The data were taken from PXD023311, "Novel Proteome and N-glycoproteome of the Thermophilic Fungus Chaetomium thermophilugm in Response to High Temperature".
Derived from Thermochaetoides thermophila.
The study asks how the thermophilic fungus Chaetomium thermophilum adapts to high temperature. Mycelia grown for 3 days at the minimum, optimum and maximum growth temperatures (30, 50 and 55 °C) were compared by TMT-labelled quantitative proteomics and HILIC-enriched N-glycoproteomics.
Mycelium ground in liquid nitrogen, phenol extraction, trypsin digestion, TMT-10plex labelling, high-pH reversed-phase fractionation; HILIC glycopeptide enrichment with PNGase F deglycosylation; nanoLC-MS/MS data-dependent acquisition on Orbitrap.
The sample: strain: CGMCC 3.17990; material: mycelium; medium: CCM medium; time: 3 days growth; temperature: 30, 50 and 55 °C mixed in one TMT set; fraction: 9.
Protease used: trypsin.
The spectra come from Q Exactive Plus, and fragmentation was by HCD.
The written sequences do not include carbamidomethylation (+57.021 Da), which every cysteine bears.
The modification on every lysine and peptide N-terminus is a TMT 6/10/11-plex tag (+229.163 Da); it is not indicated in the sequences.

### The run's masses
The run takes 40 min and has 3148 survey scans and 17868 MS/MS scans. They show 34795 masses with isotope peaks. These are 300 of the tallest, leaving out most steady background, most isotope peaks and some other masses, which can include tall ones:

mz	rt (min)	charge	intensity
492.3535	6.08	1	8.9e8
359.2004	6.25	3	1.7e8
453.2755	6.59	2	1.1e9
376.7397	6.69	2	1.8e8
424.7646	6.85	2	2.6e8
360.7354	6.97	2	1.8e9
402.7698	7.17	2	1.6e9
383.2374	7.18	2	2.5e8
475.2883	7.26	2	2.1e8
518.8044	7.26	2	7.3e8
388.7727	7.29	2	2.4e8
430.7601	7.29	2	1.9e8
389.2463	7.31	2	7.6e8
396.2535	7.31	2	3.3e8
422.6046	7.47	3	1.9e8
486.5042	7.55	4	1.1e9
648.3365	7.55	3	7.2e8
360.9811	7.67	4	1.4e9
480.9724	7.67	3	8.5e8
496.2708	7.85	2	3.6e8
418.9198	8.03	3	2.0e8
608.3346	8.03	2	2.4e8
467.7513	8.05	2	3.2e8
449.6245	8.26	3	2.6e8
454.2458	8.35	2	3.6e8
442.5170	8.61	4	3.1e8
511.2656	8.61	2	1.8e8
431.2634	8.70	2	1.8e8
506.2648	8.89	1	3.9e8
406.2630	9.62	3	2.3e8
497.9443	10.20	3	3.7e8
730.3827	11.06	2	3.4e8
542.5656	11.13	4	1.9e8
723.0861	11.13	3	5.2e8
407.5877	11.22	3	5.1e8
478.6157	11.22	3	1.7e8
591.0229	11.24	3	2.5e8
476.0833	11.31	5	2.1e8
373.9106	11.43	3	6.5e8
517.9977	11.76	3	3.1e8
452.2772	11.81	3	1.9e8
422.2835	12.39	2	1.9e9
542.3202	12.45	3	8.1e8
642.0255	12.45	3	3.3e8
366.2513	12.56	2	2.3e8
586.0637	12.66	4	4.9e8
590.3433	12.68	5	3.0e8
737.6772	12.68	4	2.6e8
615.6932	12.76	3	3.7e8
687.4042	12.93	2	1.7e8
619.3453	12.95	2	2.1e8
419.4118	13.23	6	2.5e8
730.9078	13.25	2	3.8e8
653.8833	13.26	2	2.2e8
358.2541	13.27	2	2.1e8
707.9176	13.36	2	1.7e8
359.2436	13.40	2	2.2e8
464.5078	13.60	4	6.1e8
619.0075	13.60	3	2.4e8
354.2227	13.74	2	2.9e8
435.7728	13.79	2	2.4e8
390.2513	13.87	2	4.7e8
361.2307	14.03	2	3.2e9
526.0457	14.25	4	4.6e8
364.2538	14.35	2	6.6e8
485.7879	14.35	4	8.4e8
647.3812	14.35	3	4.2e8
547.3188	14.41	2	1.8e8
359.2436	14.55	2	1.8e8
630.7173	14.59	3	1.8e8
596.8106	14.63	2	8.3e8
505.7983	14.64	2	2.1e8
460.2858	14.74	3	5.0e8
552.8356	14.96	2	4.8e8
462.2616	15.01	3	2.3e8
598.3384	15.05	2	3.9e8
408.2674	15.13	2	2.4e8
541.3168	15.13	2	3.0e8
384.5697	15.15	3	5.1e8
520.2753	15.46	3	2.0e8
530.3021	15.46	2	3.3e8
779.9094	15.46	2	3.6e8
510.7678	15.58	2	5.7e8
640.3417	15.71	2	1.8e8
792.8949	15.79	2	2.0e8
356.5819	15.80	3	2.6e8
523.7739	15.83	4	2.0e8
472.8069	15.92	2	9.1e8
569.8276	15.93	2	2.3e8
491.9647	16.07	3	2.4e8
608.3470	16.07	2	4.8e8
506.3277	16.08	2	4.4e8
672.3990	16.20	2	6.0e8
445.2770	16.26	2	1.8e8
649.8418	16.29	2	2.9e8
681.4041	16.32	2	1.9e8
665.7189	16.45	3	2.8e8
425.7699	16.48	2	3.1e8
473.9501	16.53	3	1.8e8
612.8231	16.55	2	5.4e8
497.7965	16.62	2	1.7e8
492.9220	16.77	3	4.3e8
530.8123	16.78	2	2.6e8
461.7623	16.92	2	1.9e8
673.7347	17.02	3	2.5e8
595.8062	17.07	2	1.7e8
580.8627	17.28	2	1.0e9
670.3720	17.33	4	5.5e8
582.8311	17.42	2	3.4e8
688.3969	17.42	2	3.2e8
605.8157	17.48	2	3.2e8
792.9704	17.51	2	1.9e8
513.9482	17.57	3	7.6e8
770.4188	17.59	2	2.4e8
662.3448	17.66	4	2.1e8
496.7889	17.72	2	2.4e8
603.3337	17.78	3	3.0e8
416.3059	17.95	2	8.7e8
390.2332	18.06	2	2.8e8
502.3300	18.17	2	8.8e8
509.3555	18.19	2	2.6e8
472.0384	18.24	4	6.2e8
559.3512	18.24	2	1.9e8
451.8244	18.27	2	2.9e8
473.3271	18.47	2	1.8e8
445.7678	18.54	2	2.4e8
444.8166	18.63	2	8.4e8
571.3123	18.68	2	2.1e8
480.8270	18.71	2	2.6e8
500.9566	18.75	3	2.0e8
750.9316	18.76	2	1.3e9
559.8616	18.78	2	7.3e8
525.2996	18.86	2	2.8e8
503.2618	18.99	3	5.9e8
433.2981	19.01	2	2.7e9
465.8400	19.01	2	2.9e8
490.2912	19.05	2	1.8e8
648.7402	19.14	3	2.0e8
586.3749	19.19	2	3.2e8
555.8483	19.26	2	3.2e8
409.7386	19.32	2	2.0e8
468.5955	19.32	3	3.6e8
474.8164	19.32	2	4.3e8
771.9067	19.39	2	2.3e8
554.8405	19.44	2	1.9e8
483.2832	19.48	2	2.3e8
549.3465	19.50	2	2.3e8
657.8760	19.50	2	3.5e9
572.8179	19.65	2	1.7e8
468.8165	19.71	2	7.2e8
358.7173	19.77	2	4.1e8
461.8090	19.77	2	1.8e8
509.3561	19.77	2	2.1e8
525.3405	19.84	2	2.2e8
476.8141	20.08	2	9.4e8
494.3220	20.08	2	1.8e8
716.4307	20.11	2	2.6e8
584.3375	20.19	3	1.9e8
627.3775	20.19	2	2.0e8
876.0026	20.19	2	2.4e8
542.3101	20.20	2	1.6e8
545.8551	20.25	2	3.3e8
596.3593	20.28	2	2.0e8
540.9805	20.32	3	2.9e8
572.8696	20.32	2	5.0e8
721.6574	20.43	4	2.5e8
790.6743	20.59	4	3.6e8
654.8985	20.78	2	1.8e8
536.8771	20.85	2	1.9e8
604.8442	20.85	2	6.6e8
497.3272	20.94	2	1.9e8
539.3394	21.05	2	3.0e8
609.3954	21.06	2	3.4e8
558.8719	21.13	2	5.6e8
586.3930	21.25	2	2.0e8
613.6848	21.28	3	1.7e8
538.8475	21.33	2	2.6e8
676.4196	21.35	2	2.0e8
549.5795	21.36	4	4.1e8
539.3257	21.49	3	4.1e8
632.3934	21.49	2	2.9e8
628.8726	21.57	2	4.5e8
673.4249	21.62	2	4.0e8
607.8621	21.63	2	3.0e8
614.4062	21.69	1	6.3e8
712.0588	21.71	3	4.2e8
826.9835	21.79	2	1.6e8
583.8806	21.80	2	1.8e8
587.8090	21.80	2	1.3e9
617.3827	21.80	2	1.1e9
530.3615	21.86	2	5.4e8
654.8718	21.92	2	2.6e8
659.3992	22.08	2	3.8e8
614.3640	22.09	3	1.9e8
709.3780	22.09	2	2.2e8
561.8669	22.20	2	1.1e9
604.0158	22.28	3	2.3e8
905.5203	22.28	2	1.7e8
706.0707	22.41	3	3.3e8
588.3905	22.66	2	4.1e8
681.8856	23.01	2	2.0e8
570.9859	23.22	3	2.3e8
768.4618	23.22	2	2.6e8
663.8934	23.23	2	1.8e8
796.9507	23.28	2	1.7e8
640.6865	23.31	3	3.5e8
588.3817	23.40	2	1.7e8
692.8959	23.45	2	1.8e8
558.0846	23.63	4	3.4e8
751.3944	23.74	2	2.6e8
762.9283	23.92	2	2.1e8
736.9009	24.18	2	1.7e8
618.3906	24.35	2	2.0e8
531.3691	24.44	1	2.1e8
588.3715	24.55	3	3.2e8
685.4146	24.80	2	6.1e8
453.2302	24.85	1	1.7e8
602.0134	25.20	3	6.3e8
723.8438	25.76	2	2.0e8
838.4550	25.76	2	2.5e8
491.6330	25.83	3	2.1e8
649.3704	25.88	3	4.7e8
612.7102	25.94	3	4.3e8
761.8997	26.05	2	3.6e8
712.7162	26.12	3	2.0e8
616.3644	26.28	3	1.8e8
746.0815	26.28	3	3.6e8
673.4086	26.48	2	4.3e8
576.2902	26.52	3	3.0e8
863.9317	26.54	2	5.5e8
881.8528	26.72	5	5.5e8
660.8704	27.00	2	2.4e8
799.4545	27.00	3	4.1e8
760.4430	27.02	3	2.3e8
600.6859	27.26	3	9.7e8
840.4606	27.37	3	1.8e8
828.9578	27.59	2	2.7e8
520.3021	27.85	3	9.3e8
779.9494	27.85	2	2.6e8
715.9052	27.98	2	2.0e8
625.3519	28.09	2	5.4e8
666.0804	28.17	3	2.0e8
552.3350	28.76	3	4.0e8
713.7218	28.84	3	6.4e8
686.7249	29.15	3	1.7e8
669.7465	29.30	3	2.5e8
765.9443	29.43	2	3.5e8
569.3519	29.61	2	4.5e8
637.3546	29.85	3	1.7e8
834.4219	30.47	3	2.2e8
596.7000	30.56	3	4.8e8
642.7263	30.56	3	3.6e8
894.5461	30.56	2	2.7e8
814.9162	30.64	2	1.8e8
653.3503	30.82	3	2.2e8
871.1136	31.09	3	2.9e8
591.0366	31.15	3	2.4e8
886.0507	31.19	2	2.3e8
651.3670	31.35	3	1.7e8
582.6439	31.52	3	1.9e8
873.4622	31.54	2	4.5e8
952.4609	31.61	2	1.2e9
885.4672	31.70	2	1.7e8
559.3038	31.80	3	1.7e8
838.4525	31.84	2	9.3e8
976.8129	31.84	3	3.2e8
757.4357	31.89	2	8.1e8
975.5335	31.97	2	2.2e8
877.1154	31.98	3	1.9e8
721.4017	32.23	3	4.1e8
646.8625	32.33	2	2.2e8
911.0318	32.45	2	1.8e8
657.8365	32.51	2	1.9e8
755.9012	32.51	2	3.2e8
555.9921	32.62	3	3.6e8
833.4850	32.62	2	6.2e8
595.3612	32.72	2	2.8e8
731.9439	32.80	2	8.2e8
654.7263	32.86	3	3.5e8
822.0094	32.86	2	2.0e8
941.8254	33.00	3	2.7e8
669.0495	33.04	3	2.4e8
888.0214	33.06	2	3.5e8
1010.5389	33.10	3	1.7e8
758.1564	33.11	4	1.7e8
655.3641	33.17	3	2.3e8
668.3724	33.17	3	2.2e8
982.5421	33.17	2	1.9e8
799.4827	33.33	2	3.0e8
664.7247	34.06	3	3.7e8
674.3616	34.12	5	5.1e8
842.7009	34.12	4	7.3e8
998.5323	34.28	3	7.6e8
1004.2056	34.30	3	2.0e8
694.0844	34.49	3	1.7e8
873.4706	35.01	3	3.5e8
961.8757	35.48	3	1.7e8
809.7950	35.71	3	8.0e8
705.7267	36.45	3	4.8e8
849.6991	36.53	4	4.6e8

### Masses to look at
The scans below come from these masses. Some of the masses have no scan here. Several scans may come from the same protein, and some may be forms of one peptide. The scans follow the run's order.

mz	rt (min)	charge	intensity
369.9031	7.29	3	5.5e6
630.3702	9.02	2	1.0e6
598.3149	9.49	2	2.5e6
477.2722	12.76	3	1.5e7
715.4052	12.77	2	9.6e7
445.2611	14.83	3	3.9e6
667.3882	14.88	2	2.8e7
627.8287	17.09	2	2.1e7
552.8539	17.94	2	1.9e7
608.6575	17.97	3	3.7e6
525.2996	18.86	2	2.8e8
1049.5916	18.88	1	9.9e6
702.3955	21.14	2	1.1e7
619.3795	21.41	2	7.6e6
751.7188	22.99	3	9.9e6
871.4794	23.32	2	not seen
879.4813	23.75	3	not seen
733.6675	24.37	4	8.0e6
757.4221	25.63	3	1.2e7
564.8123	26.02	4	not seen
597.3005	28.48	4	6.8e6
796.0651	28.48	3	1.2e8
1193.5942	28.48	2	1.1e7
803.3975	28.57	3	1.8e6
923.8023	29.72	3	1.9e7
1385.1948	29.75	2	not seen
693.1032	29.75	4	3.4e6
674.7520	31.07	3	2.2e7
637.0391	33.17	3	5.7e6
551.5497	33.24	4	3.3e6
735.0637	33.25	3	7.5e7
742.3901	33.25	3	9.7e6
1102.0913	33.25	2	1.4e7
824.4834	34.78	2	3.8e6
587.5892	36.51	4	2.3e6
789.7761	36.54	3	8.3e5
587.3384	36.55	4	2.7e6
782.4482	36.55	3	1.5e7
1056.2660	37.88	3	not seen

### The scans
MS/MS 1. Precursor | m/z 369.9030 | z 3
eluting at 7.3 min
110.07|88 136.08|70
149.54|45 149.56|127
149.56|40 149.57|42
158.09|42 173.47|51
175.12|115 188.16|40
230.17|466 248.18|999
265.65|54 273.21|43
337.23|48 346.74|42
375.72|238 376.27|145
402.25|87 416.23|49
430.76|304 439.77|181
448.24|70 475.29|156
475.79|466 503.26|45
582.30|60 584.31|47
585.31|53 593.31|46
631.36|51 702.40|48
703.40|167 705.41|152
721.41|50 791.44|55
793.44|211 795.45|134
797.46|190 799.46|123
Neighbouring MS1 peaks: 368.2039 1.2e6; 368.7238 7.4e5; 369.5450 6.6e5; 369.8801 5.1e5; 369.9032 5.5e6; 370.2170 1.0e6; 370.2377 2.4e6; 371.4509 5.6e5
Sequences that fit: none found

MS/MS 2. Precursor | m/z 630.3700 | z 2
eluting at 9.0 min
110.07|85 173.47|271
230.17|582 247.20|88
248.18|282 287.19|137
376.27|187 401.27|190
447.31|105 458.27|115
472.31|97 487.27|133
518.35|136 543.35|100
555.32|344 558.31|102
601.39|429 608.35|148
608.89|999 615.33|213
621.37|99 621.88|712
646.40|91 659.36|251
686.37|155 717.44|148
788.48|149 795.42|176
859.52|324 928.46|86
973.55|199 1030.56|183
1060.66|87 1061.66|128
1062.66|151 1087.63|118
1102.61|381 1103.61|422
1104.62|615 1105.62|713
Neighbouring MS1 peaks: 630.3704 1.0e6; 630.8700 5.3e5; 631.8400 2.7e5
Sequences that fit:
1. GPSSTPAGK: 0.98
From: RRM domain-containing protein (CTHT_0002050, G0RZ83, Chaetomium thermophilum)
Peak assignments:
mz,ion
230.17,cleaved tag
287.19,b1
376.27,y1
558.31,b4
601.39,y4
621.37,precursor-H2O^2
659.36,b5
973.55,y8

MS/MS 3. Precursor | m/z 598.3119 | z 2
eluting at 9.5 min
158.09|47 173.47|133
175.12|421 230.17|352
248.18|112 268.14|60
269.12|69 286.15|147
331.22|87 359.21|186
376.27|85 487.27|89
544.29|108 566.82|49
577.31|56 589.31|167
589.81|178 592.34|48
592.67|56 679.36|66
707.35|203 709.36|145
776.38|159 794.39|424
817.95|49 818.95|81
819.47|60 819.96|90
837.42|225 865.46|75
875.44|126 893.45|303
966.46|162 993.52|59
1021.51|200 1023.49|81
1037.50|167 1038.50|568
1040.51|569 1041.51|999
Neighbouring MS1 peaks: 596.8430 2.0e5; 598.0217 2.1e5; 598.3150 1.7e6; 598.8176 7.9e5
Sequences that fit:
1. EQGYSVQR: 0.90
From: Metallo-beta-lactamase domain-containing protein (CTHT_0037880, G0S880, Chaetomium thermophilum)
Peak assignments:
mz,ion
158.09,y1-NH3
175.12,y1
230.17,cleaved tag
286.15,y2-NH3
331.22,a1
359.21,b1
487.27,b2
544.29,b3
589.31,precursor-H2O^2
589.81,precursor-H2O^2 13C
679.36,a4
707.35,b4
709.36,y6
776.38,b5-H2O
794.39,b5
837.42,y7
865.46,a6
875.44,b6-H2O
893.45,b6
993.52,a7
1021.51,b7

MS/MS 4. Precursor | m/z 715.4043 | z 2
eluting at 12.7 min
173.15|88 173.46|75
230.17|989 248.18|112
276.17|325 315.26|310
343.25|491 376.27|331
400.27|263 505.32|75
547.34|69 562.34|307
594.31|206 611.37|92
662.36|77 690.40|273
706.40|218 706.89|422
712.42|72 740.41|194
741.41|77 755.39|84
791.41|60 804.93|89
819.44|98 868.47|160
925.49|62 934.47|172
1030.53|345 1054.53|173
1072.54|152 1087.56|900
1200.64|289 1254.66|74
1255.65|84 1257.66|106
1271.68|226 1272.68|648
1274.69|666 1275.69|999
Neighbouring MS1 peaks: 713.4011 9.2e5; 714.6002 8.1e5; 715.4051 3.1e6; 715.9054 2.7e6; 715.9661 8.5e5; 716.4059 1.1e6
Sequences that fit:
1. LGPNEQGEK: 0.99
From: Peroxisomal hydratase-dehydrogenase-epimerase (CTHT_0039010, G0S3V4, Chaetomium thermophilum)
Peak assignments:
mz,ion
230.17,cleaved tag
315.26,a1
343.25,b1
376.27,y1
400.27,b2
505.32,y2
562.34,y3
611.37,b4
690.40,y4
706.40,precursor-H2O^2
706.89,precursor-NH3^2
712.42,a5
740.41,b5
819.44,y5
868.47,b6
925.49,b7
1030.53,y7
1054.53,b8
1087.56,y8

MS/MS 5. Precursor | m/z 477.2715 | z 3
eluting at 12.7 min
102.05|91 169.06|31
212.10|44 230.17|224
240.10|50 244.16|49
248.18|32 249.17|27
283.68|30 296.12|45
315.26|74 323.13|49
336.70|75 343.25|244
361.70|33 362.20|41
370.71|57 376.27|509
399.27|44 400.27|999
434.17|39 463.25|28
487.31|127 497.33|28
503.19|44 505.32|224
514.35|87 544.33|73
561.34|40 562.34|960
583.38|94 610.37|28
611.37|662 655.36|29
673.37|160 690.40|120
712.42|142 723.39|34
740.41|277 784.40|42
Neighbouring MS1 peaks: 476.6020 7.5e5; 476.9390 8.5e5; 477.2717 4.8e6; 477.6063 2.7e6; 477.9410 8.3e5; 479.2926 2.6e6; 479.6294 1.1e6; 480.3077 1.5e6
The same neutral mass as scan 4, at another charge and at about the same time. Recurring here: scan 4's b1, b2, b4, b5, y1, y2, y3 and y4.
Sequences that fit:
1. LGPNEQGEK: 0.99
From: Peroxisomal hydratase-dehydrogenase-epimerase (CTHT_0039010, G0S3V4, Chaetomium thermophilum)
Peak assignments:
mz,ion
102.05,Imm-E
212.10,internal-PN
230.17,cleaved tag
244.16,y2-H2O^2
315.26,a1
336.70,y4-H2O^2
343.25,b1
376.27,y1
400.27,b2
487.31,y2-H2O
497.33,b3
505.32,y2
544.33,y3-H2O
562.34,y3
583.38,a4
611.37,b4
673.37,y4-NH3
690.40,y4
712.42,a5
723.39,b5-NH3
740.41,b5

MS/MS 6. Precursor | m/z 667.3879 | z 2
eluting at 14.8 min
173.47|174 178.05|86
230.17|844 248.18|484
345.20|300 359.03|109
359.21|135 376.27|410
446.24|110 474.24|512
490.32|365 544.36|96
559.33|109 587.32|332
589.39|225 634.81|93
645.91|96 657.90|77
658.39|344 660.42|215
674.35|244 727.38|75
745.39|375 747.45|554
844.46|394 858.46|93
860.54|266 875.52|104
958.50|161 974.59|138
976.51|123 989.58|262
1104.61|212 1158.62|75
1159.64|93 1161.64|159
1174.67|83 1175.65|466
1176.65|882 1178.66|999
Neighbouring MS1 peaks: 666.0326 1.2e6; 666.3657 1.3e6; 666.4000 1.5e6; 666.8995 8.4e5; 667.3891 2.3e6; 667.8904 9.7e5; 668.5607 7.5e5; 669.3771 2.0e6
Sequences that fit:
1. DEISAVNK: 0.99
From: Dipeptidyl peptidase 3 (CTHT_0009590, G0S0D1, Chaetomium thermophilum)
Peak assignments:
mz,ion
230.17,cleaved tag
345.20,b1
376.27,y1
446.24,a2
474.24,b2
490.32,y2
559.33,a3
587.32,b3
589.39,y3
658.39,precursor-H2O^2
660.42,y4
674.35,b4
727.38,b5-H2O
745.39,b5
747.45,y5
844.46,b6
860.54,y6
958.50,b7
989.58,y7

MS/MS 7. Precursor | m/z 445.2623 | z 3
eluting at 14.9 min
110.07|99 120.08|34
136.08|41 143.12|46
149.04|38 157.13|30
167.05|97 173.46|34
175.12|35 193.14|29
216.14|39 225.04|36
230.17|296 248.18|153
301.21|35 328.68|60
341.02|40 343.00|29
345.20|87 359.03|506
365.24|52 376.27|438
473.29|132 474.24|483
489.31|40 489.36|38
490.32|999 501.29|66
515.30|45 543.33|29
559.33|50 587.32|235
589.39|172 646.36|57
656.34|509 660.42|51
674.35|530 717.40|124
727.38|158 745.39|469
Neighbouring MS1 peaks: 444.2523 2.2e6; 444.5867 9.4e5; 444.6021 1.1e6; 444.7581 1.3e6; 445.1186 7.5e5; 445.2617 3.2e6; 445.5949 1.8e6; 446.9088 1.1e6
Same neutral mass as scan 6, at another charge and at about the same time. The peaks in common include scan 6's b2, b3, b4, b5, y1, y2, y3 and y4.
Sequences that fit:
1. DEISAVNK: 0.99
From: Dipeptidyl peptidase 3 (CTHT_0009590, G0S0D1, Chaetomium thermophilum)
Peak assignments:
mz,ion
230.17,cleaved tag
345.20,b1
376.27,y1
473.29,y2-NH3
474.24,b2
490.32,y2
559.33,a3
587.32,b3
589.39,y3
646.36,a4
656.34,b4-H2O
660.42,y4
674.35,b4
717.40,a5
727.38,b5-H2O
745.39,b5

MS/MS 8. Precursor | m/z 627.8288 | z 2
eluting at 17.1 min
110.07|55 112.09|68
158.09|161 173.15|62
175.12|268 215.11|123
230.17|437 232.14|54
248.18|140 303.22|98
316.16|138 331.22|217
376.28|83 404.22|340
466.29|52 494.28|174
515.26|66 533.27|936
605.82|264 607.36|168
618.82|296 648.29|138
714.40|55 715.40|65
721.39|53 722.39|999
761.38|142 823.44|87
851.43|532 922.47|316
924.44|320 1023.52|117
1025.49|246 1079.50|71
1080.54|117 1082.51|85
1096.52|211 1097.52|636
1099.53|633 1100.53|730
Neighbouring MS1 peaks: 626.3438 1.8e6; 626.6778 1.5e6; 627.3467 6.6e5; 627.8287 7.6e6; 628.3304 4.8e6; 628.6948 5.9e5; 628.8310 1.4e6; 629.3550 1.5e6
Sequences that fit:
1. TYLDEATGR: 0.99
From: Dipeptidyl peptidase 3 (CTHT_0009590, G0S0D1, Chaetomium thermophilum)
Peak assignments:
mz,ion
112.09,Imm-R-NH3
158.09,y1-NH3
175.12,y1
215.11,y2-NH3
230.17,cleaved tag
232.14,y2
303.22,a1
316.16,y3-NH3
331.22,b1
404.22,y4
466.29,a2
494.28,b2
515.26,y5-H2O
533.27,y5
607.36,b3
618.82,precursor-H2O^2
648.29,y6
722.39,b4
761.38,y7
823.44,a5
851.43,b5
922.47,b6
924.44,y8
1023.52,b7
1080.54,b8

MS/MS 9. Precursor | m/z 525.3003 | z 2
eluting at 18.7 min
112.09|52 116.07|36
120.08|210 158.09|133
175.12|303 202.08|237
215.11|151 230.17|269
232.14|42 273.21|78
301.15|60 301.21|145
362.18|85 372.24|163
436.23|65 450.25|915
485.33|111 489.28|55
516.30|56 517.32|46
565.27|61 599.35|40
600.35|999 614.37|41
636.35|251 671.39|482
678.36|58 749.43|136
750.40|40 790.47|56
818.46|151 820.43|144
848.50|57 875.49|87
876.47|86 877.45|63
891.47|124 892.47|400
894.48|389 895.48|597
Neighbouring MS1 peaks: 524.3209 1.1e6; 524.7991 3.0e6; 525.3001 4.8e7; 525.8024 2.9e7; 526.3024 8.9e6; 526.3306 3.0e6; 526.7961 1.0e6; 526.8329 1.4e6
Sequences that fit:
1. AAIDAFGR: 0.99
From: Peroxisomal hydratase-dehydrogenase-epimerase (CTHT_0039010, G0S3V4, Chaetomium thermophilum)
Peak assignments:
mz,ion
112.09,Imm-R-NH3
120.08,Imm-F
158.09,y1-NH3
175.12,y1
215.11,y2-NH3
230.17,cleaved tag
232.14,y2
273.21,a1
301.21,b1
362.18,y3-NH3
372.24,b2
450.25,y4
485.33,b3
516.30,precursor-H2O^2
565.27,y5
600.35,b4
671.39,b5
678.36,y6
790.47,a6
818.46,b6
875.49,b7

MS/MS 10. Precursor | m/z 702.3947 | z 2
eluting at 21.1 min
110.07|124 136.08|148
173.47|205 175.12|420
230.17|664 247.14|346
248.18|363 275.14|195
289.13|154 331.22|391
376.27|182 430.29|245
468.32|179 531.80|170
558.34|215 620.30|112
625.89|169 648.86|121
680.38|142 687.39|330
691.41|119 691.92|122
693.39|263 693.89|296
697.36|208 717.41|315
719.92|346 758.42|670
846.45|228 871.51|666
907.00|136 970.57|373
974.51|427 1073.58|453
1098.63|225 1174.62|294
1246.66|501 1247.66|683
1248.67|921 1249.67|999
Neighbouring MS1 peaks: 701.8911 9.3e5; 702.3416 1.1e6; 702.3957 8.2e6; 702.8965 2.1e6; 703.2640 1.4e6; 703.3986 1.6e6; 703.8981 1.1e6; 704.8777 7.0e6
Sequences that fit:
1. TVQEAIVQMR: 0.99
From: Uncharacterized protein (CTHT_0047130, G0S9T7, Chaetomium thermophilum)
Peak assignments:
mz,ion
175.12,y1
230.17,cleaved tag
289.13,y2-NH3
331.22,b1
430.29,b2
558.34,b3
687.39,b4
693.39,precursor-H2O^2
693.89,precursor-NH3^2
717.41,y6
758.42,b5
846.45,y7
871.51,b6
970.57,b7
974.51,y8
1073.58,y9
1098.63,b8

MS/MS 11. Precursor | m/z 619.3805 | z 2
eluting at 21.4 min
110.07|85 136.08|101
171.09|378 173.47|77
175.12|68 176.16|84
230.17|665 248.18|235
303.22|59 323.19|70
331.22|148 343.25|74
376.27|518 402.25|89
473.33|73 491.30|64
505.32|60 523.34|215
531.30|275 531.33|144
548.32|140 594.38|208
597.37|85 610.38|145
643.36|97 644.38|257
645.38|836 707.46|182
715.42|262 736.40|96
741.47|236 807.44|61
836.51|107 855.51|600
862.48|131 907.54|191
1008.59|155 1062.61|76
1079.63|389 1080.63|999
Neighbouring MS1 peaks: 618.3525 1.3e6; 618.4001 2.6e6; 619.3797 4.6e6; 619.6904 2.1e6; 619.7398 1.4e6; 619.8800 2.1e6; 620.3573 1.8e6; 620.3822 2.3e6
Sequences that fit:
1. TAELAFK: 0.99
From: RRM domain-containing protein (CTHT_0026230, G0S6C1, Chaetomium thermophilum)
Peak assignments:
mz,ion
230.17,cleaved tag
303.22,a1
331.22,b1
376.27,y1
402.25,b2
523.34,y2
531.30,b3
594.38,y3
610.38,precursor-H2O^2
644.38,b4
707.46,y4
715.42,b5
836.51,y5
862.48,b6
907.54,y6

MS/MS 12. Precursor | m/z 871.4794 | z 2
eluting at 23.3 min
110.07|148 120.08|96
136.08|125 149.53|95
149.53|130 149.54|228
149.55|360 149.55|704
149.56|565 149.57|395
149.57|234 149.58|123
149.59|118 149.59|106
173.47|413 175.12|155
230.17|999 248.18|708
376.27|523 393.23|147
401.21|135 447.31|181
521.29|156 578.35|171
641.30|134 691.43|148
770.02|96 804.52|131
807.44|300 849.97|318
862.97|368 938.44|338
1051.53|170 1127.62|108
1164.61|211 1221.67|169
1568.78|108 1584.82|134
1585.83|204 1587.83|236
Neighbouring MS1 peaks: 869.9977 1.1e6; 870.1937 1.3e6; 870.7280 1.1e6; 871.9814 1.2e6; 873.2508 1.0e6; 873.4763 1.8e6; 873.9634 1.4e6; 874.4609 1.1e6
Sequences that fit:
1. YQSNTDLLMAK: 0.99
From: Histone H3-like centromeric protein CSE4 (CTHT_0023890, G0S530, Chaetomium thermophilum)
Peak assignments:
mz,ion
136.08,Imm-Y
230.17,cleaved tag
376.27,y1
393.23,b1
447.31,y2
521.29,b2
578.35,y3
691.43,y4
804.52,y5
862.97,precursor-NH3^2
938.44,b6
1051.53,b7
1164.61,b8
1221.67,y9

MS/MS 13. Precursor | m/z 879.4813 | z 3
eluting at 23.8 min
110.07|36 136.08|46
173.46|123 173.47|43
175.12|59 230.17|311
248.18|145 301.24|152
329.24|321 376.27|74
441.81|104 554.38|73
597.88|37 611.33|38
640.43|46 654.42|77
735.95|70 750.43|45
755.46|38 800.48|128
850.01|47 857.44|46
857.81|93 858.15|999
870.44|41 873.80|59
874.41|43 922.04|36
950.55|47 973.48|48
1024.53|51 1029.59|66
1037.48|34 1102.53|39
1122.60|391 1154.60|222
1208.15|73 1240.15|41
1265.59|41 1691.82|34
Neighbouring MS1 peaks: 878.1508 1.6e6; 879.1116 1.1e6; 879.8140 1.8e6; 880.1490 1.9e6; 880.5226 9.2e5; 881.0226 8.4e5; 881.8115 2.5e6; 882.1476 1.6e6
Sequences that fit:
1. VPVKPTGGLYEVGSGWM[Oxidation]GATR: 0.99
From: Peroxisomal hydratase-dehydrogenase-epimerase (CTHT_0039010, G0S3V4, Chaetomium thermophilum)
Peak assignments:
mz,ion
136.08,Imm-Y
175.12,y1
230.17,cleaved tag
301.24,a1
329.24,b1
441.81,b4^2
554.38,internal-PVK
597.88,b8^2
654.42,b9^2
735.95,b10^2
800.48,b11^2
850.01,b12^2
858.15,precursor-CH4SO^3
873.80,precursor-NH3^3
874.41,y9-CH4SO
922.04,b14^2
950.55,b15^2
973.48,y10-CH4SO
1037.48,y10
1102.53,y11-CH4SO
1122.60,y20-CH4SO^2
1154.60,y20^2
1265.59,y12-CH4SO

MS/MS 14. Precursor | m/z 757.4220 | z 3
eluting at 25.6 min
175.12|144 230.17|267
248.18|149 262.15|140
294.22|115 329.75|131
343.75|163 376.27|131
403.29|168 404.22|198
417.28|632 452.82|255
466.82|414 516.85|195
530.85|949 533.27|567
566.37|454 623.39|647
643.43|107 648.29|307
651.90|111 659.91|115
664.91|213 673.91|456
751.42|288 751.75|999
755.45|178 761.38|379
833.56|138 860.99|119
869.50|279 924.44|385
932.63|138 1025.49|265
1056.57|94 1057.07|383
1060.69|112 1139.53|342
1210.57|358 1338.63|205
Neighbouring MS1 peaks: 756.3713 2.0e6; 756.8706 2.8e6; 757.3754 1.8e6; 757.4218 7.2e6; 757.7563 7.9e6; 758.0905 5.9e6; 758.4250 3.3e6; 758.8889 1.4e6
Relative to scan 8, the neutral mass is about 1015.60 Da heavier. Recurring here: that scan's y1, y4, y5, y6, y7 and y8.
Sequences that fit:
1. KVFVQANTYLDEATGR: 0.99
From: Dipeptidyl peptidase 3 (CTHT_0009590, G0S0D1, Chaetomium thermophilum)
Peak assignments:
mz,ion
175.12,y1
230.17,cleaved tag
294.22,b1^2
343.75,b2^2
404.22,y4
417.28,b3^2
466.82,b4^2
530.85,b5^2
533.27,y5
566.37,b6^2
623.39,b7^2
648.29,y6
664.91,b8-H2O^2
673.91,b8^2
751.42,precursor-H2O^3
751.75,precursor-NH3^3
755.45,b9^2
761.38,y7
833.56,b3
860.99,b11-NH3^2
869.50,b11^2
924.44,y8
932.63,b4
1025.49,y9
1060.69,b5
1139.53,y10
1210.57,y11
1338.63,y12

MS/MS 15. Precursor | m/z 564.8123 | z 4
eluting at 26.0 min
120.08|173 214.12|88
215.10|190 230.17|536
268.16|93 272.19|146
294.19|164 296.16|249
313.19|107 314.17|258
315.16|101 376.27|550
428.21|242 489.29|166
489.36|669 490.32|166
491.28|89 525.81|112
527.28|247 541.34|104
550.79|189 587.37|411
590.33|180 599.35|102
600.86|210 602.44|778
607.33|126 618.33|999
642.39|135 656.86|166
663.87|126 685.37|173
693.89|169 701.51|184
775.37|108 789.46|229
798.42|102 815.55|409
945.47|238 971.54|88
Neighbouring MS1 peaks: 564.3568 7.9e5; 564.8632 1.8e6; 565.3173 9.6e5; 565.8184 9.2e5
Sequences that fit: unassigned

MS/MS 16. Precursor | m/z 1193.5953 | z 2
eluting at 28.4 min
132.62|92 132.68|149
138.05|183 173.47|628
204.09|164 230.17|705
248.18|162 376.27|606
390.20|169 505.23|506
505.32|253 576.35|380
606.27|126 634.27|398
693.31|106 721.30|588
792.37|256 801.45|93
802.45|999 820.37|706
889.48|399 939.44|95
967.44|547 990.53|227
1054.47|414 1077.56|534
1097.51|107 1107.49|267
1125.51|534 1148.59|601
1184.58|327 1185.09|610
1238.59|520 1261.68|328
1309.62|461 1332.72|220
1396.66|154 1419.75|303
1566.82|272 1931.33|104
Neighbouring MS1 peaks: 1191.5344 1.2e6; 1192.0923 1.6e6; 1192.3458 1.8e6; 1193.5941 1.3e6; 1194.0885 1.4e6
Sequences that fit:
1. CDESVFSALASTSPEAEK: 0.99
From: Dipeptidyl peptidase 3 (CTHT_0009590, G0S0D1, Chaetomium thermophilum)
Peak assignments:
mz,ion
230.17,cleaved tag
376.27,y1
390.20,b1
505.23,b2
505.32,y2
576.35,y3
606.27,a3
634.27,b3
693.31,a4
721.30,b4
792.37,a5
802.45,y5
820.37,b5
889.48,y6
939.44,a6
967.44,b6
990.53,y7
1054.47,b7
1077.56,y8
1097.51,a8
1107.49,b8-H2O
1125.51,b8
1148.59,y9
1184.58,precursor-H2O^2
1185.09,precursor-NH3^2
1238.59,b9
1261.68,y10
1309.62,b10
1332.72,y11
1396.66,b11
1419.75,y12
1566.82,y13

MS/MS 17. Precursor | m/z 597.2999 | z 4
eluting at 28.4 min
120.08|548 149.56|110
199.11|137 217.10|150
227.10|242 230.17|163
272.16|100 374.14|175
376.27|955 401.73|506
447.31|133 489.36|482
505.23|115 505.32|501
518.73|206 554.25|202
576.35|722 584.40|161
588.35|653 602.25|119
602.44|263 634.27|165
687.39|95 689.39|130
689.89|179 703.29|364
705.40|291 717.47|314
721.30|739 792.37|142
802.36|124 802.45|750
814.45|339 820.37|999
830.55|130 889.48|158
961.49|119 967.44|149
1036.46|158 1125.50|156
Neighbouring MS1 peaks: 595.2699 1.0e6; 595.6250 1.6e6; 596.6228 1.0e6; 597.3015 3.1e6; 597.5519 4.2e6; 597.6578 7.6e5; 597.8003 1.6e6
The same neutral mass as scan 16, in a different charge state and at about the same time. The peaks in common include scan 16's b5, b6, b8, y1, y2, y3, y5 and y6.
Sequences that fit:
1. CDESVFSALASTSPEAEK: 0.99
From: Dipeptidyl peptidase 3 (CTHT_0009590, G0S0D1, Chaetomium thermophilum)
Peak assignments:
mz,ion
120.08,Imm-F
199.11,internal-PE-CO
227.10,internal-PE
230.17,cleaved tag
272.16,internal-SAL
376.27,y1
401.73,y5^2
505.23,b2
505.32,y2
576.35,y3
634.27,b3
687.39,y4-H2O
703.29,b4-H2O
705.40,y4
721.30,b4
792.37,a5
802.36,b5-H2O
802.45,y5
820.37,b5
889.48,y6
967.44,b6
1036.46,b7-H2O
1125.50,b8
Apparently also in the isolation window: LSASPEM[Oxidation]LDLLK [z=3] - y2 489.36, b4 588.35, y3 602.44, y4 717.47, b6 814.45, y5 830.55, b7 961.49

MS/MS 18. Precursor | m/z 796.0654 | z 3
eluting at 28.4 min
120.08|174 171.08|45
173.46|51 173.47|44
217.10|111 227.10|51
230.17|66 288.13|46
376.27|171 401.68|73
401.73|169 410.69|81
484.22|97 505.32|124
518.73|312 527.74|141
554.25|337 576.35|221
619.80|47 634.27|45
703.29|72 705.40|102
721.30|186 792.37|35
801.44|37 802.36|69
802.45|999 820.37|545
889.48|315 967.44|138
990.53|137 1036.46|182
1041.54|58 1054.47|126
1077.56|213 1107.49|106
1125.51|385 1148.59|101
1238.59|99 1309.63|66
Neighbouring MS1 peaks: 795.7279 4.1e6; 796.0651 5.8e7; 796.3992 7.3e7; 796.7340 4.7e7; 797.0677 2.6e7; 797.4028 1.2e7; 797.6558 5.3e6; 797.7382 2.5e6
Same neutral mass as scan 16, in a different charge state and at about the same time. Shared peaks include scan 16's y1, y2, y3, y5, y6, y7, y8 and y9.
Sequences that fit:
1. CDESVFSALASTSPEAEK: 0.99
From: Dipeptidyl peptidase 3 (CTHT_0009590, G0S0D1, Chaetomium thermophilum)
Peak assignments:
mz,ion
120.08,Imm-F
227.10,internal-PE
230.17,cleaved tag
376.27,y1
401.73,y5^2
505.32,y2
576.35,y3
634.27,b3
703.29,b4-H2O
705.40,y4
721.30,b4
792.37,a5
802.36,b5-H2O
802.45,y5
820.37,b5
889.48,y6
967.44,b6
990.53,y7
1036.46,b7-H2O
1054.47,b7
1077.56,y8
1107.49,b8-H2O
1125.51,b8
1148.59,y9
1238.59,b9
1309.63,b10

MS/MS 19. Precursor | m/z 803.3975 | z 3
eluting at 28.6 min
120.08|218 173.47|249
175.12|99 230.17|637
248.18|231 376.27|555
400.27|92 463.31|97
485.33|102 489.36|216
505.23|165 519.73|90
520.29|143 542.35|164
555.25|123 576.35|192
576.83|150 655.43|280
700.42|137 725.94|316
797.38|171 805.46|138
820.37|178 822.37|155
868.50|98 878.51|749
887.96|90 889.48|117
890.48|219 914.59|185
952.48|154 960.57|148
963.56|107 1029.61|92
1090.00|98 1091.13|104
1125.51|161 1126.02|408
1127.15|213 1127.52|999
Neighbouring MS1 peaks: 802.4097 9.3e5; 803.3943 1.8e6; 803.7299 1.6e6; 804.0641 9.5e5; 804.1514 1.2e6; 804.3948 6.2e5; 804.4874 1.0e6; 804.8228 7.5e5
Sequences that fit:
1. CDESVFSALASTSPEAEK with a sodium ion in place of a proton (+21.982 Da); the site is not settled: 0.40
From: Dipeptidyl peptidase 3 (CTHT_0009590, G0S0D1, Chaetomium thermophilum), if the peptide is right
Peak assignments:
mz,ion
120.08,Imm-F
230.17,cleaved tag
376.27,y1
505.23,b2
576.35,y3
797.38,precursor-H2O^3
820.37,b5
887.96,y15^2
952.48,y16^2
1125.51,b8

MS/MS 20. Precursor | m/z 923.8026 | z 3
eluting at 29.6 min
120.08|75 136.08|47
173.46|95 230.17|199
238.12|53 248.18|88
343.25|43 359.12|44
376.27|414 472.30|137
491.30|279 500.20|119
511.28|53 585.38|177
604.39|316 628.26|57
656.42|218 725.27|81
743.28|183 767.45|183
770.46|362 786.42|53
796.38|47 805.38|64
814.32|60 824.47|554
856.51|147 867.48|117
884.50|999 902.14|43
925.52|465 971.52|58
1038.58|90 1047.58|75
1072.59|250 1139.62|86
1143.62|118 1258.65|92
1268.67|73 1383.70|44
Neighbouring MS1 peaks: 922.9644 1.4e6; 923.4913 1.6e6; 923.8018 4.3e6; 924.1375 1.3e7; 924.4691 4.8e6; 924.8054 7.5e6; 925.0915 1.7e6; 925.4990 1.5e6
Sequences that fit:
1. LEIANNPGTEDQDAFTGYLDK: 0.99
From: RNA recognition motif-containing protein (CTHT_0055180, G0SBX9, Chaetomium thermophilum)
Peak assignments:
mz,ion
120.08,Imm-F
136.08,Imm-Y
230.17,cleaved tag
343.25,b1
359.12,internal-DQD
376.27,y1
472.30,b2
491.30,y2
500.20,internal-PGTED
585.38,b3
604.39,y3
628.26,internal-PGTEDQ
656.42,b4
767.45,y4
770.46,b5
824.47,y5
856.51,a6
867.48,b6-NH3
884.50,b6
925.52,y6
1038.58,b8
1072.59,y7
1139.62,b9
1143.62,y8
1258.65,y9
1268.67,b10
1383.70,b11

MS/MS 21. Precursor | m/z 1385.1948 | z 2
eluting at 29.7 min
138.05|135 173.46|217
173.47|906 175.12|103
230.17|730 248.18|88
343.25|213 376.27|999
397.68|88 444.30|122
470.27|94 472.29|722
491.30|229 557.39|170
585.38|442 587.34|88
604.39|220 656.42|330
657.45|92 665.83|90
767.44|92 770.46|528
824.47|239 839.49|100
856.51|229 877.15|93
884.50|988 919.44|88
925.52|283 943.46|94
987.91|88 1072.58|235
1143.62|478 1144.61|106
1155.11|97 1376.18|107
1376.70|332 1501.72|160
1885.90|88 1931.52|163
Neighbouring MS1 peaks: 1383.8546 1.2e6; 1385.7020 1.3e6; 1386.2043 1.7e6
Same neutral mass as scan 20, in a different charge state and at about the same time. Shared peaks include scan 20's y1, y2, y3, y4, y5, y6, y7 and y8.
Sequences that fit:
1. LEIANNPGTEDQDAFTGYLDK: 0.99
From: RNA recognition motif-containing protein (CTHT_0055180, G0SBX9, Chaetomium thermophilum)
Peak assignments:
mz,ion
230.17,cleaved tag
343.25,b1
376.27,y1
444.30,a2
472.29,b2
491.30,y2
557.39,a3
585.38,b3
604.39,y3
656.42,b4
767.44,y4
770.46,b5
824.47,y5
856.51,a6
884.50,b6
925.52,y6
943.46,y15^2
1072.58,y7
1143.62,y8
1376.18,precursor-H2O^2
1376.70,precursor-NH3^2
1501.72,y11
1885.90,y15

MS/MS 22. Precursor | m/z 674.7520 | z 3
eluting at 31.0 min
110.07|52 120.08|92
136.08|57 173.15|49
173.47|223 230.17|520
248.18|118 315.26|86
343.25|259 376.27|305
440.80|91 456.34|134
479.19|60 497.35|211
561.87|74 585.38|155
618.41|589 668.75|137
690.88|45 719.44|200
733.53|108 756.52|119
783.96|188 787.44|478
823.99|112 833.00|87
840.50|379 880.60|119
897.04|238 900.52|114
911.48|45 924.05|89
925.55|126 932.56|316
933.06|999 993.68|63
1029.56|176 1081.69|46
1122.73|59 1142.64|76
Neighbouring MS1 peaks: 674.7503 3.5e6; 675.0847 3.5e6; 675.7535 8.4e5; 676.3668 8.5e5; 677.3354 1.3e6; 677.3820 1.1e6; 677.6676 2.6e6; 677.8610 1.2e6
Sequences that fit:
1. LLESDIELFKK: 0.99
From: Dipeptidyl peptidase 3 (CTHT_0009590, G0S0D1, Chaetomium thermophilum)
Peak assignments:
mz,ion
120.08,Imm-F
230.17,cleaved tag
315.26,a1
343.25,b1
376.27,y1
440.80,y3^2
456.34,b2
497.35,y4^2
561.87,y5^2
585.38,b3
618.41,y6^2
668.75,precursor-H2O^3
719.44,y8^2
733.53,y2
783.96,y9^2
787.44,b5
823.99,b10^2
840.50,y10^2
880.60,y3
900.52,b6
993.68,y4
1029.56,b7
1122.73,y5
1142.64,b8

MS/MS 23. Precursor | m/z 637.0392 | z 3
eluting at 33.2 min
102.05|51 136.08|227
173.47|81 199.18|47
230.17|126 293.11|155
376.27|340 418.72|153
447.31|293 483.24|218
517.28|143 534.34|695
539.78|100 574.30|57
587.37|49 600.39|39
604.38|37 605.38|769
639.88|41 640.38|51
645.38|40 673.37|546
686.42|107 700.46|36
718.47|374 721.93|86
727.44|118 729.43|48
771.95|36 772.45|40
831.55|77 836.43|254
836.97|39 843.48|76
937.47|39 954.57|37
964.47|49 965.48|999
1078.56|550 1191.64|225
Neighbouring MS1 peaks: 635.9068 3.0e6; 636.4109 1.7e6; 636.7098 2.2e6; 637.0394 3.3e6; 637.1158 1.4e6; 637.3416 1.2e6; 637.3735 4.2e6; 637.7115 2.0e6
Sequences that fit:
1. TADGVYELLIASAK: 0.99
From: Dipeptidyl peptidase 3 (CTHT_0009590, G0S0D1, Chaetomium thermophilum)
Peak assignments:
mz,ion
102.05,Imm-E
136.08,Imm-Y
230.17,cleaved tag
293.11,internal-YE
376.27,y1
447.31,y2
517.28,b3
534.34,y3
574.30,b4
587.37,y4-H2O
605.38,y4
645.38,a5
673.37,b5
700.46,y5-H2O
718.47,y5
831.55,y6
836.43,b6
965.48,b7
1078.56,b8
1191.64,b9

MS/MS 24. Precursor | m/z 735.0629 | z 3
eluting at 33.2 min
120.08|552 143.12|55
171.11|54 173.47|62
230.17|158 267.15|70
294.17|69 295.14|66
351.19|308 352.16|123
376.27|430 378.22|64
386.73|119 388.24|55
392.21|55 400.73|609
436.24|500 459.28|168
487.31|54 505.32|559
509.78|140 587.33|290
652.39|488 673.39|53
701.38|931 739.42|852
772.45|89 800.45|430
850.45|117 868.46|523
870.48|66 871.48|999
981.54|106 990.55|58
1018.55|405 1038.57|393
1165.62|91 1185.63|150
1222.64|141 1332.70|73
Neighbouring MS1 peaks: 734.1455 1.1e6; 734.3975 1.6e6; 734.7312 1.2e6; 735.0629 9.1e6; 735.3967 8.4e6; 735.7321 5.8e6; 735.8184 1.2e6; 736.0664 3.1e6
Sequences that fit:
1. SAAQNVAFFGLESFEK: 0.99
From: D-2-hydroxyglutarate dehydrogenase, mitochondrial (CTHT_0069840, G0SHF5, Chaetomium thermophilum)
Peak assignments:
mz,ion
120.08,Imm-F
143.12,internal-VA-CO
171.11,internal-VA
230.17,cleaved tag
267.15,internal-FF-CO
295.14,internal-FF
352.16,internal-FFG
376.27,y1
388.24,b2
459.28,b3
487.31,y2-H2O
505.32,y2
587.33,b4
652.39,y3
673.39,a5
701.38,b5
739.42,y4
772.45,a6
800.45,b6
850.45,y5-H2O
868.46,y5
871.48,b7
981.54,y6
990.55,a8
1018.55,b8
1038.57,y7
1165.62,b9
1185.63,y8
1222.64,b10
1332.70,y9

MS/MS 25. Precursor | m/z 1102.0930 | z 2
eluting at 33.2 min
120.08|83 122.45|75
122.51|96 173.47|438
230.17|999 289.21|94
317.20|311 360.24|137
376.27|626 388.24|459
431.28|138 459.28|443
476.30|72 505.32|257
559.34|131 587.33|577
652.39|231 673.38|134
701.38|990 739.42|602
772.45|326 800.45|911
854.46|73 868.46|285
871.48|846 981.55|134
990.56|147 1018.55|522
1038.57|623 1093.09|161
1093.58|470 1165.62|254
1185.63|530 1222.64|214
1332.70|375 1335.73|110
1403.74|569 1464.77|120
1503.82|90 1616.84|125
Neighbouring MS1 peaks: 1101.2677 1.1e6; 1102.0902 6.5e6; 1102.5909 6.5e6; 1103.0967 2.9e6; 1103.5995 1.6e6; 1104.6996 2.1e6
The same neutral mass as scan 24, in a different charge state and at about the same time. Recurring here: that scan's y2, y3, y4, y5, y6, y7, y8 and y9.
Sequences that fit:
1. SAAQNVAFFGLESFEK: 0.99
From: D-2-hydroxyglutarate dehydrogenase, mitochondrial (CTHT_0069840, G0SHF5, Chaetomium thermophilum)
Peak assignments:
mz,ion
120.08,Imm-F
230.17,cleaved tag
289.21,a1
317.20,b1
360.24,a2
376.27,y1
388.24,b2
431.28,a3
459.28,b3
505.32,y2
559.34,a4
587.33,b4
652.39,y3
673.38,a5
701.38,b5
739.42,y4
772.45,a6
800.45,b6
854.46,b7-NH3
868.46,y5
871.48,b7
981.55,y6
990.56,a8
1018.55,b8
1038.57,y7
1093.09,precursor-H2O^2
1093.58,precursor-NH3^2
1165.62,b9
1185.63,y8
1222.64,b10
1332.70,y9
1335.73,b11
1403.74,y10
1464.77,b12
1616.84,y12

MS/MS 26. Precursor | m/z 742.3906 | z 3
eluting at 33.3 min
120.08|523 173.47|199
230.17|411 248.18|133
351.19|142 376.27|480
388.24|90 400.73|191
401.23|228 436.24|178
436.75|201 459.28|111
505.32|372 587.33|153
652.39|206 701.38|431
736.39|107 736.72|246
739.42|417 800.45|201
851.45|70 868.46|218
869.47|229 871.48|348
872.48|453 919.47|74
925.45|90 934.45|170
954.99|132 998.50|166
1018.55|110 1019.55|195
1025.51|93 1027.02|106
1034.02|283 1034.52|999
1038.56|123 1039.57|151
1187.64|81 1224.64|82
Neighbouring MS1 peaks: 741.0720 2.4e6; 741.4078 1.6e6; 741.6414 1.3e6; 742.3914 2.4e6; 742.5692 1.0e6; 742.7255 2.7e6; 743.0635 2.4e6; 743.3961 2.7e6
Sequences that fit: none found

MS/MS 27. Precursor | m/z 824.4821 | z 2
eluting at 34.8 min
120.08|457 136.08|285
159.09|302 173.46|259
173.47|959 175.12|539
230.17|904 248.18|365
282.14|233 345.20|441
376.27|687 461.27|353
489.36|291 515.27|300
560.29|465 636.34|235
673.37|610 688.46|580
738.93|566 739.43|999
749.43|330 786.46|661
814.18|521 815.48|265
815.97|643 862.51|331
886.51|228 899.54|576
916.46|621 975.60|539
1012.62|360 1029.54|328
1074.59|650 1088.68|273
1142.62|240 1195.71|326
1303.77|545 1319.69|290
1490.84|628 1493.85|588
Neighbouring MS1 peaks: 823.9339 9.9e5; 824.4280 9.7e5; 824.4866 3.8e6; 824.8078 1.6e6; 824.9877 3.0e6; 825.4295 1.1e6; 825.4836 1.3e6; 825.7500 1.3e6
Sequences that fit:
1. DSQILLLSFLNR: 0.99
From: chitin synthase (CTHT_0030060, G0S3N8, Chaetomium thermophilum)
Peak assignments:
mz,ion
120.08,Imm-F
175.12,y1
230.17,cleaved tag
345.20,b1
461.27,internal-LLSF
560.29,b3
636.34,y5
673.37,b4
749.43,y6
786.46,b5
815.48,precursor-H2O^2
815.97,precursor-NH3^2
862.51,y7
899.54,b6
975.60,y8
1012.62,b7
1088.68,y9
1303.77,y11

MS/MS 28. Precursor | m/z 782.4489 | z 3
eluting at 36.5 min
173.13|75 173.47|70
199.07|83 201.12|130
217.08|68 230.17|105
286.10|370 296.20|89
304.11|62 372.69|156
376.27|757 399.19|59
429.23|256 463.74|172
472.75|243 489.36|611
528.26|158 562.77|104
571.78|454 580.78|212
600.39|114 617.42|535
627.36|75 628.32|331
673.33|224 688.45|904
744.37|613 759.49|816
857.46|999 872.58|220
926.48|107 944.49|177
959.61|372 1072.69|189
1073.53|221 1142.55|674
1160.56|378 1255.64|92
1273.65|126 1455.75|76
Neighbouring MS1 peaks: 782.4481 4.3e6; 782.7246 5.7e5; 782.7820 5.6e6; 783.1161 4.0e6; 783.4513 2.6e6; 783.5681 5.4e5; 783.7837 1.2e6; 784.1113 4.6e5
Sequences that fit:
1. AEQDALSESILSLAAQLK: 0.99
From: Synaptobrevin (CTHT_0070880, G0SFH8, Chaetomium thermophilum)
Peak assignments:
mz,ion
173.13,internal-LS-CO
199.07,internal-SE-H2O
201.12,internal-LS
217.08,internal-SE
230.17,cleaved tag
286.10,internal-SES-H2O
304.11,internal-SES
376.27,y1
489.36,y2
600.39,y3-NH3
617.42,y3
673.33,b4
688.45,y4
744.37,b5
759.49,y5
857.46,b6
872.58,y6
926.48,b7-H2O
944.49,b7
959.61,y7
1072.69,y8
1073.53,b8
1142.55,b9-H2O
1160.56,b9
1255.64,b10-H2O
1273.65,b10
1455.75,b12-H2O

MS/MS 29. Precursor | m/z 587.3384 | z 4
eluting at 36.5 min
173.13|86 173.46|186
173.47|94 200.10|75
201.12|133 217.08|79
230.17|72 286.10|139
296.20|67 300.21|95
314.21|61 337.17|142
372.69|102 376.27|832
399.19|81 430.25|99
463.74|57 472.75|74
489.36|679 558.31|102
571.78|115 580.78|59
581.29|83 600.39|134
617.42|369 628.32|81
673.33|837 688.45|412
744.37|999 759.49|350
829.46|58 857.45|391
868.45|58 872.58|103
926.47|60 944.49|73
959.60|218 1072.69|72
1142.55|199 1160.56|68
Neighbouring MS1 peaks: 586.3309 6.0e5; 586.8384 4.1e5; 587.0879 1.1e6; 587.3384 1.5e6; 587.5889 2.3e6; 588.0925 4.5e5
Sequences that fit:
1. AEQDALSESILSLAAQLK via the M+1 peak: 0.99
From: Synaptobrevin (CTHT_0070880, G0SFH8, Chaetomium thermophilum)
Peak assignments:
mz,ion
173.13,internal-LS-CO
200.10,internal-AQ
201.12,internal-LS
217.08,internal-SE
230.17,cleaved tag
296.20,internal-SIL-H2O
314.21,internal-SIL
376.27,y1
430.25,b2
489.36,y2
558.31,b3
600.39,y3-NH3
617.42,y3
673.33,b4
688.45,y4
744.37,b5
759.49,y5
829.46,a6
857.45,b6
872.58,y6
926.47,b7-H2O
944.49,b7
959.60,y7
1072.69,y8
1142.55,b9-H2O
1160.56,b9

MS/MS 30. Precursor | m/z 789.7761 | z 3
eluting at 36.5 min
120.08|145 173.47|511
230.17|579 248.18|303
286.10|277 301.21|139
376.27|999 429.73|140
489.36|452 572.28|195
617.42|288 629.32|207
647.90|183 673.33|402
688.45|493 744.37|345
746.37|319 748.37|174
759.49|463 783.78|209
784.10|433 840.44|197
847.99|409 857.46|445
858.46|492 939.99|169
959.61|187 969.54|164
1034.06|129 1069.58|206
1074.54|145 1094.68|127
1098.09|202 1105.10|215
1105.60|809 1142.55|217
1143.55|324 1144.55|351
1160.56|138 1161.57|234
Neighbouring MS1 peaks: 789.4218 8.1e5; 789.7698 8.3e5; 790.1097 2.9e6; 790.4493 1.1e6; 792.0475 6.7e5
Sequences that fit: no reliable match

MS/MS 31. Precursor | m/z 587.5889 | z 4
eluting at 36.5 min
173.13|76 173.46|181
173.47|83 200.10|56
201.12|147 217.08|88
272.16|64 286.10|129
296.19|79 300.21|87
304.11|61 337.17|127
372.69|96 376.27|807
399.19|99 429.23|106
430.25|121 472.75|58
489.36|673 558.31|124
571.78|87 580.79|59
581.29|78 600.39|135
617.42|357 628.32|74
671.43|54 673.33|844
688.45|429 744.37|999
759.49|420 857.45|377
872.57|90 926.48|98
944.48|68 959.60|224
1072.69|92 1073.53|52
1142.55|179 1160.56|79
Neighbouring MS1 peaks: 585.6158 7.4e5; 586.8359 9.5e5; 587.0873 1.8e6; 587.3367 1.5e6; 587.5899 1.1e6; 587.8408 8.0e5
Sequences that fit:
1. AEQDALSESILSLAAQLK via the M+2 peak: 0.99
From: Synaptobrevin (CTHT_0070880, G0SFH8, Chaetomium thermophilum)
Peak assignments:
mz,ion
173.13,internal-LS-CO
200.10,internal-AQ
201.12,internal-LS
217.08,internal-SE
272.16,internal-ALS
286.10,internal-SES-H2O
304.11,internal-SES
376.27,y1
430.25,b2
489.36,y2
558.31,b3
600.39,y3-NH3
617.42,y3
671.43,y4-NH3
673.33,b4
688.45,y4
744.37,b5
759.49,y5
857.45,b6
872.57,y6
926.48,b7-H2O
944.48,b7
959.60,y7
1072.69,y8
1073.53,b8
1142.55,b9-H2O
1160.56,b9

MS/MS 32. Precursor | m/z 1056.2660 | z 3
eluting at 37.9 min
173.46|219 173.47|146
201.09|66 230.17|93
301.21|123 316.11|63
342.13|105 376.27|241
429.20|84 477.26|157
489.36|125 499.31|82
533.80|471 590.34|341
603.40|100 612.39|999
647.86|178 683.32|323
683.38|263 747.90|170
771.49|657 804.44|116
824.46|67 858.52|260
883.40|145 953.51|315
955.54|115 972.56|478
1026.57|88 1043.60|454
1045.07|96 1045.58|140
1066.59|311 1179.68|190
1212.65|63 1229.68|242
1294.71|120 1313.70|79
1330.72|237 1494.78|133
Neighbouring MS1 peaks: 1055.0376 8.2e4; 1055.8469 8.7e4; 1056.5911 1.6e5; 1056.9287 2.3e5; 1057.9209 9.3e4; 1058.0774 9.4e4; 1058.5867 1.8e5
Sequences that fit: no peptide assigned

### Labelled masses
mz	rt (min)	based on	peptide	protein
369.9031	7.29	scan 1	unassigned	-
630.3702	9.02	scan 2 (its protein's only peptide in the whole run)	GPSSTPAGK	RRM domain-containing protein (G0RZ83) (rests on one peptide)
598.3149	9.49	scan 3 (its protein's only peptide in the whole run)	EQGYSVQR	Metallo-beta-lactamase domain-containing protein (G0S880) (rests on one peptide)
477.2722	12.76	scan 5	LGPNEQGEK	Peroxisomal hydratase-dehydrogenase-epimerase (G0S3V4)
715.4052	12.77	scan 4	LGPNEQGEK	Peroxisomal hydratase-dehydrogenase-epimerase (G0S3V4)
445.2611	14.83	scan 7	DEISAVNK	Dipeptidyl peptidase 3 (G0S0D1)
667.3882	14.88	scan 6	DEISAVNK	Dipeptidyl peptidase 3 (G0S0D1)
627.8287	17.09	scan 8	TYLDEATGR	Dipeptidyl peptidase 3 (G0S0D1)
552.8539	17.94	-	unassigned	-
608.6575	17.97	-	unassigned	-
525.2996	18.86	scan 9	AAIDAFGR	Peroxisomal hydratase-dehydrogenase-epimerase (G0S3V4)
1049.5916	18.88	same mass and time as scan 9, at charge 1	AAIDAFGR	Peroxisomal hydratase-dehydrogenase-epimerase (G0S3V4)
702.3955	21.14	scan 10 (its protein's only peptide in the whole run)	TVQEAIVQMR	Uncharacterized protein (G0S9T7) (rests on one peptide)
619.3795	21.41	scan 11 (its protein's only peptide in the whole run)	TAELAFK	RRM domain-containing protein (G0S6C1) (rests on one peptide)
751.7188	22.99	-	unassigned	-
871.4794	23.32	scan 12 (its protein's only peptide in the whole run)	YQSNTDLLMAK	Histone H3-like centromeric protein CSE4 (G0S530) (rests on one peptide)
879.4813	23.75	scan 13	VPVKPTGGLYEVGSGWM[Oxidation]GATR	Peroxisomal hydratase-dehydrogenase-epimerase (G0S3V4)
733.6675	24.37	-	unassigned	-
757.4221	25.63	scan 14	KVFVQANTYLDEATGR	Dipeptidyl peptidase 3 (G0S0D1)
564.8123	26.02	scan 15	unassigned	-
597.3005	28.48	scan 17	CDESVFSALASTSPEAEK	Dipeptidyl peptidase 3 (G0S0D1)
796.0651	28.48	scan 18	CDESVFSALASTSPEAEK	Dipeptidyl peptidase 3 (G0S0D1)
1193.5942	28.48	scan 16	CDESVFSALASTSPEAEK	Dipeptidyl peptidase 3 (G0S0D1)
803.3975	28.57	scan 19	CDESVFSALASTSPEAEK with a sodium ion in place of a proton (+21.982 Da); the site is not settled (only a guess)	Dipeptidyl peptidase 3 (G0S0D1), if the peptide is right
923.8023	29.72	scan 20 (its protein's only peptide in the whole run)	LEIANNPGTEDQDAFTGYLDK	RNA recognition motif-containing protein (G0SBX9) (rests on one peptide)
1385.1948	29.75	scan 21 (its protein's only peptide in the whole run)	LEIANNPGTEDQDAFTGYLDK	RNA recognition motif-containing protein (G0SBX9) (rests on one peptide)
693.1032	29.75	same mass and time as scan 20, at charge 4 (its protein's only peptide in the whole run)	LEIANNPGTEDQDAFTGYLDK	RNA recognition motif-containing protein (G0SBX9) (rests on one peptide)
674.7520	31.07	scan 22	LLESDIELFKK	Dipeptidyl peptidase 3 (G0S0D1)
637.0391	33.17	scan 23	TADGVYELLIASAK	Dipeptidyl peptidase 3 (G0S0D1)
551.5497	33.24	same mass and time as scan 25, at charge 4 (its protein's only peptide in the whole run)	SAAQNVAFFGLESFEK	D-2-hydroxyglutarate dehydrogenase, mitochondrial (G0SHF5) (rests on one peptide)
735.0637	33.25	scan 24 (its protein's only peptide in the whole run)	SAAQNVAFFGLESFEK	D-2-hydroxyglutarate dehydrogenase, mitochondrial (G0SHF5) (rests on one peptide)
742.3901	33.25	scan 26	unassigned	-
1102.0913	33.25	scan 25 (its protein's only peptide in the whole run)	SAAQNVAFFGLESFEK	D-2-hydroxyglutarate dehydrogenase, mitochondrial (G0SHF5) (rests on one peptide)
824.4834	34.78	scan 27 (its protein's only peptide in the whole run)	DSQILLLSFLNR	chitin synthase (G0S3N8) (rests on one peptide)
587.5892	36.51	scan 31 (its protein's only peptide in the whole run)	AEQDALSESILSLAAQLK via the M+2 peak	Synaptobrevin (G0SFH8) (rests on one peptide)
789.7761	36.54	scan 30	unassigned	-
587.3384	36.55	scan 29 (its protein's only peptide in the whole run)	AEQDALSESILSLAAQLK via the M+1 peak	Synaptobrevin (G0SFH8) (rests on one peptide)
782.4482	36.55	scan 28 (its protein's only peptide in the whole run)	AEQDALSESILSLAAQLK	Synaptobrevin (G0SFH8) (rests on one peptide)
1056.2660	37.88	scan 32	unassigned	-

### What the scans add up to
- Scans 4, 5, 9 and 13: 3 peptides of Peroxisomal hydratase-dehydrogenase-epimerase (CTHT_0039010, G0S3V4, Chaetomium thermophilum). These scans cover residues 300-308, 378-385 and 523-543 of its 892 residues.
- Scans 6, 7, 8, 14, 16, 17, 18, 22 and 23: 6 peptides of Dipeptidyl peptidase 3 (CTHT_0009590, G0S0D1, Chaetomium thermophilum). These scans cover residues 120-137, 178-185, 202-215, 424-434 and 670-685 of its 717 residues. Scan 19 may belong here too.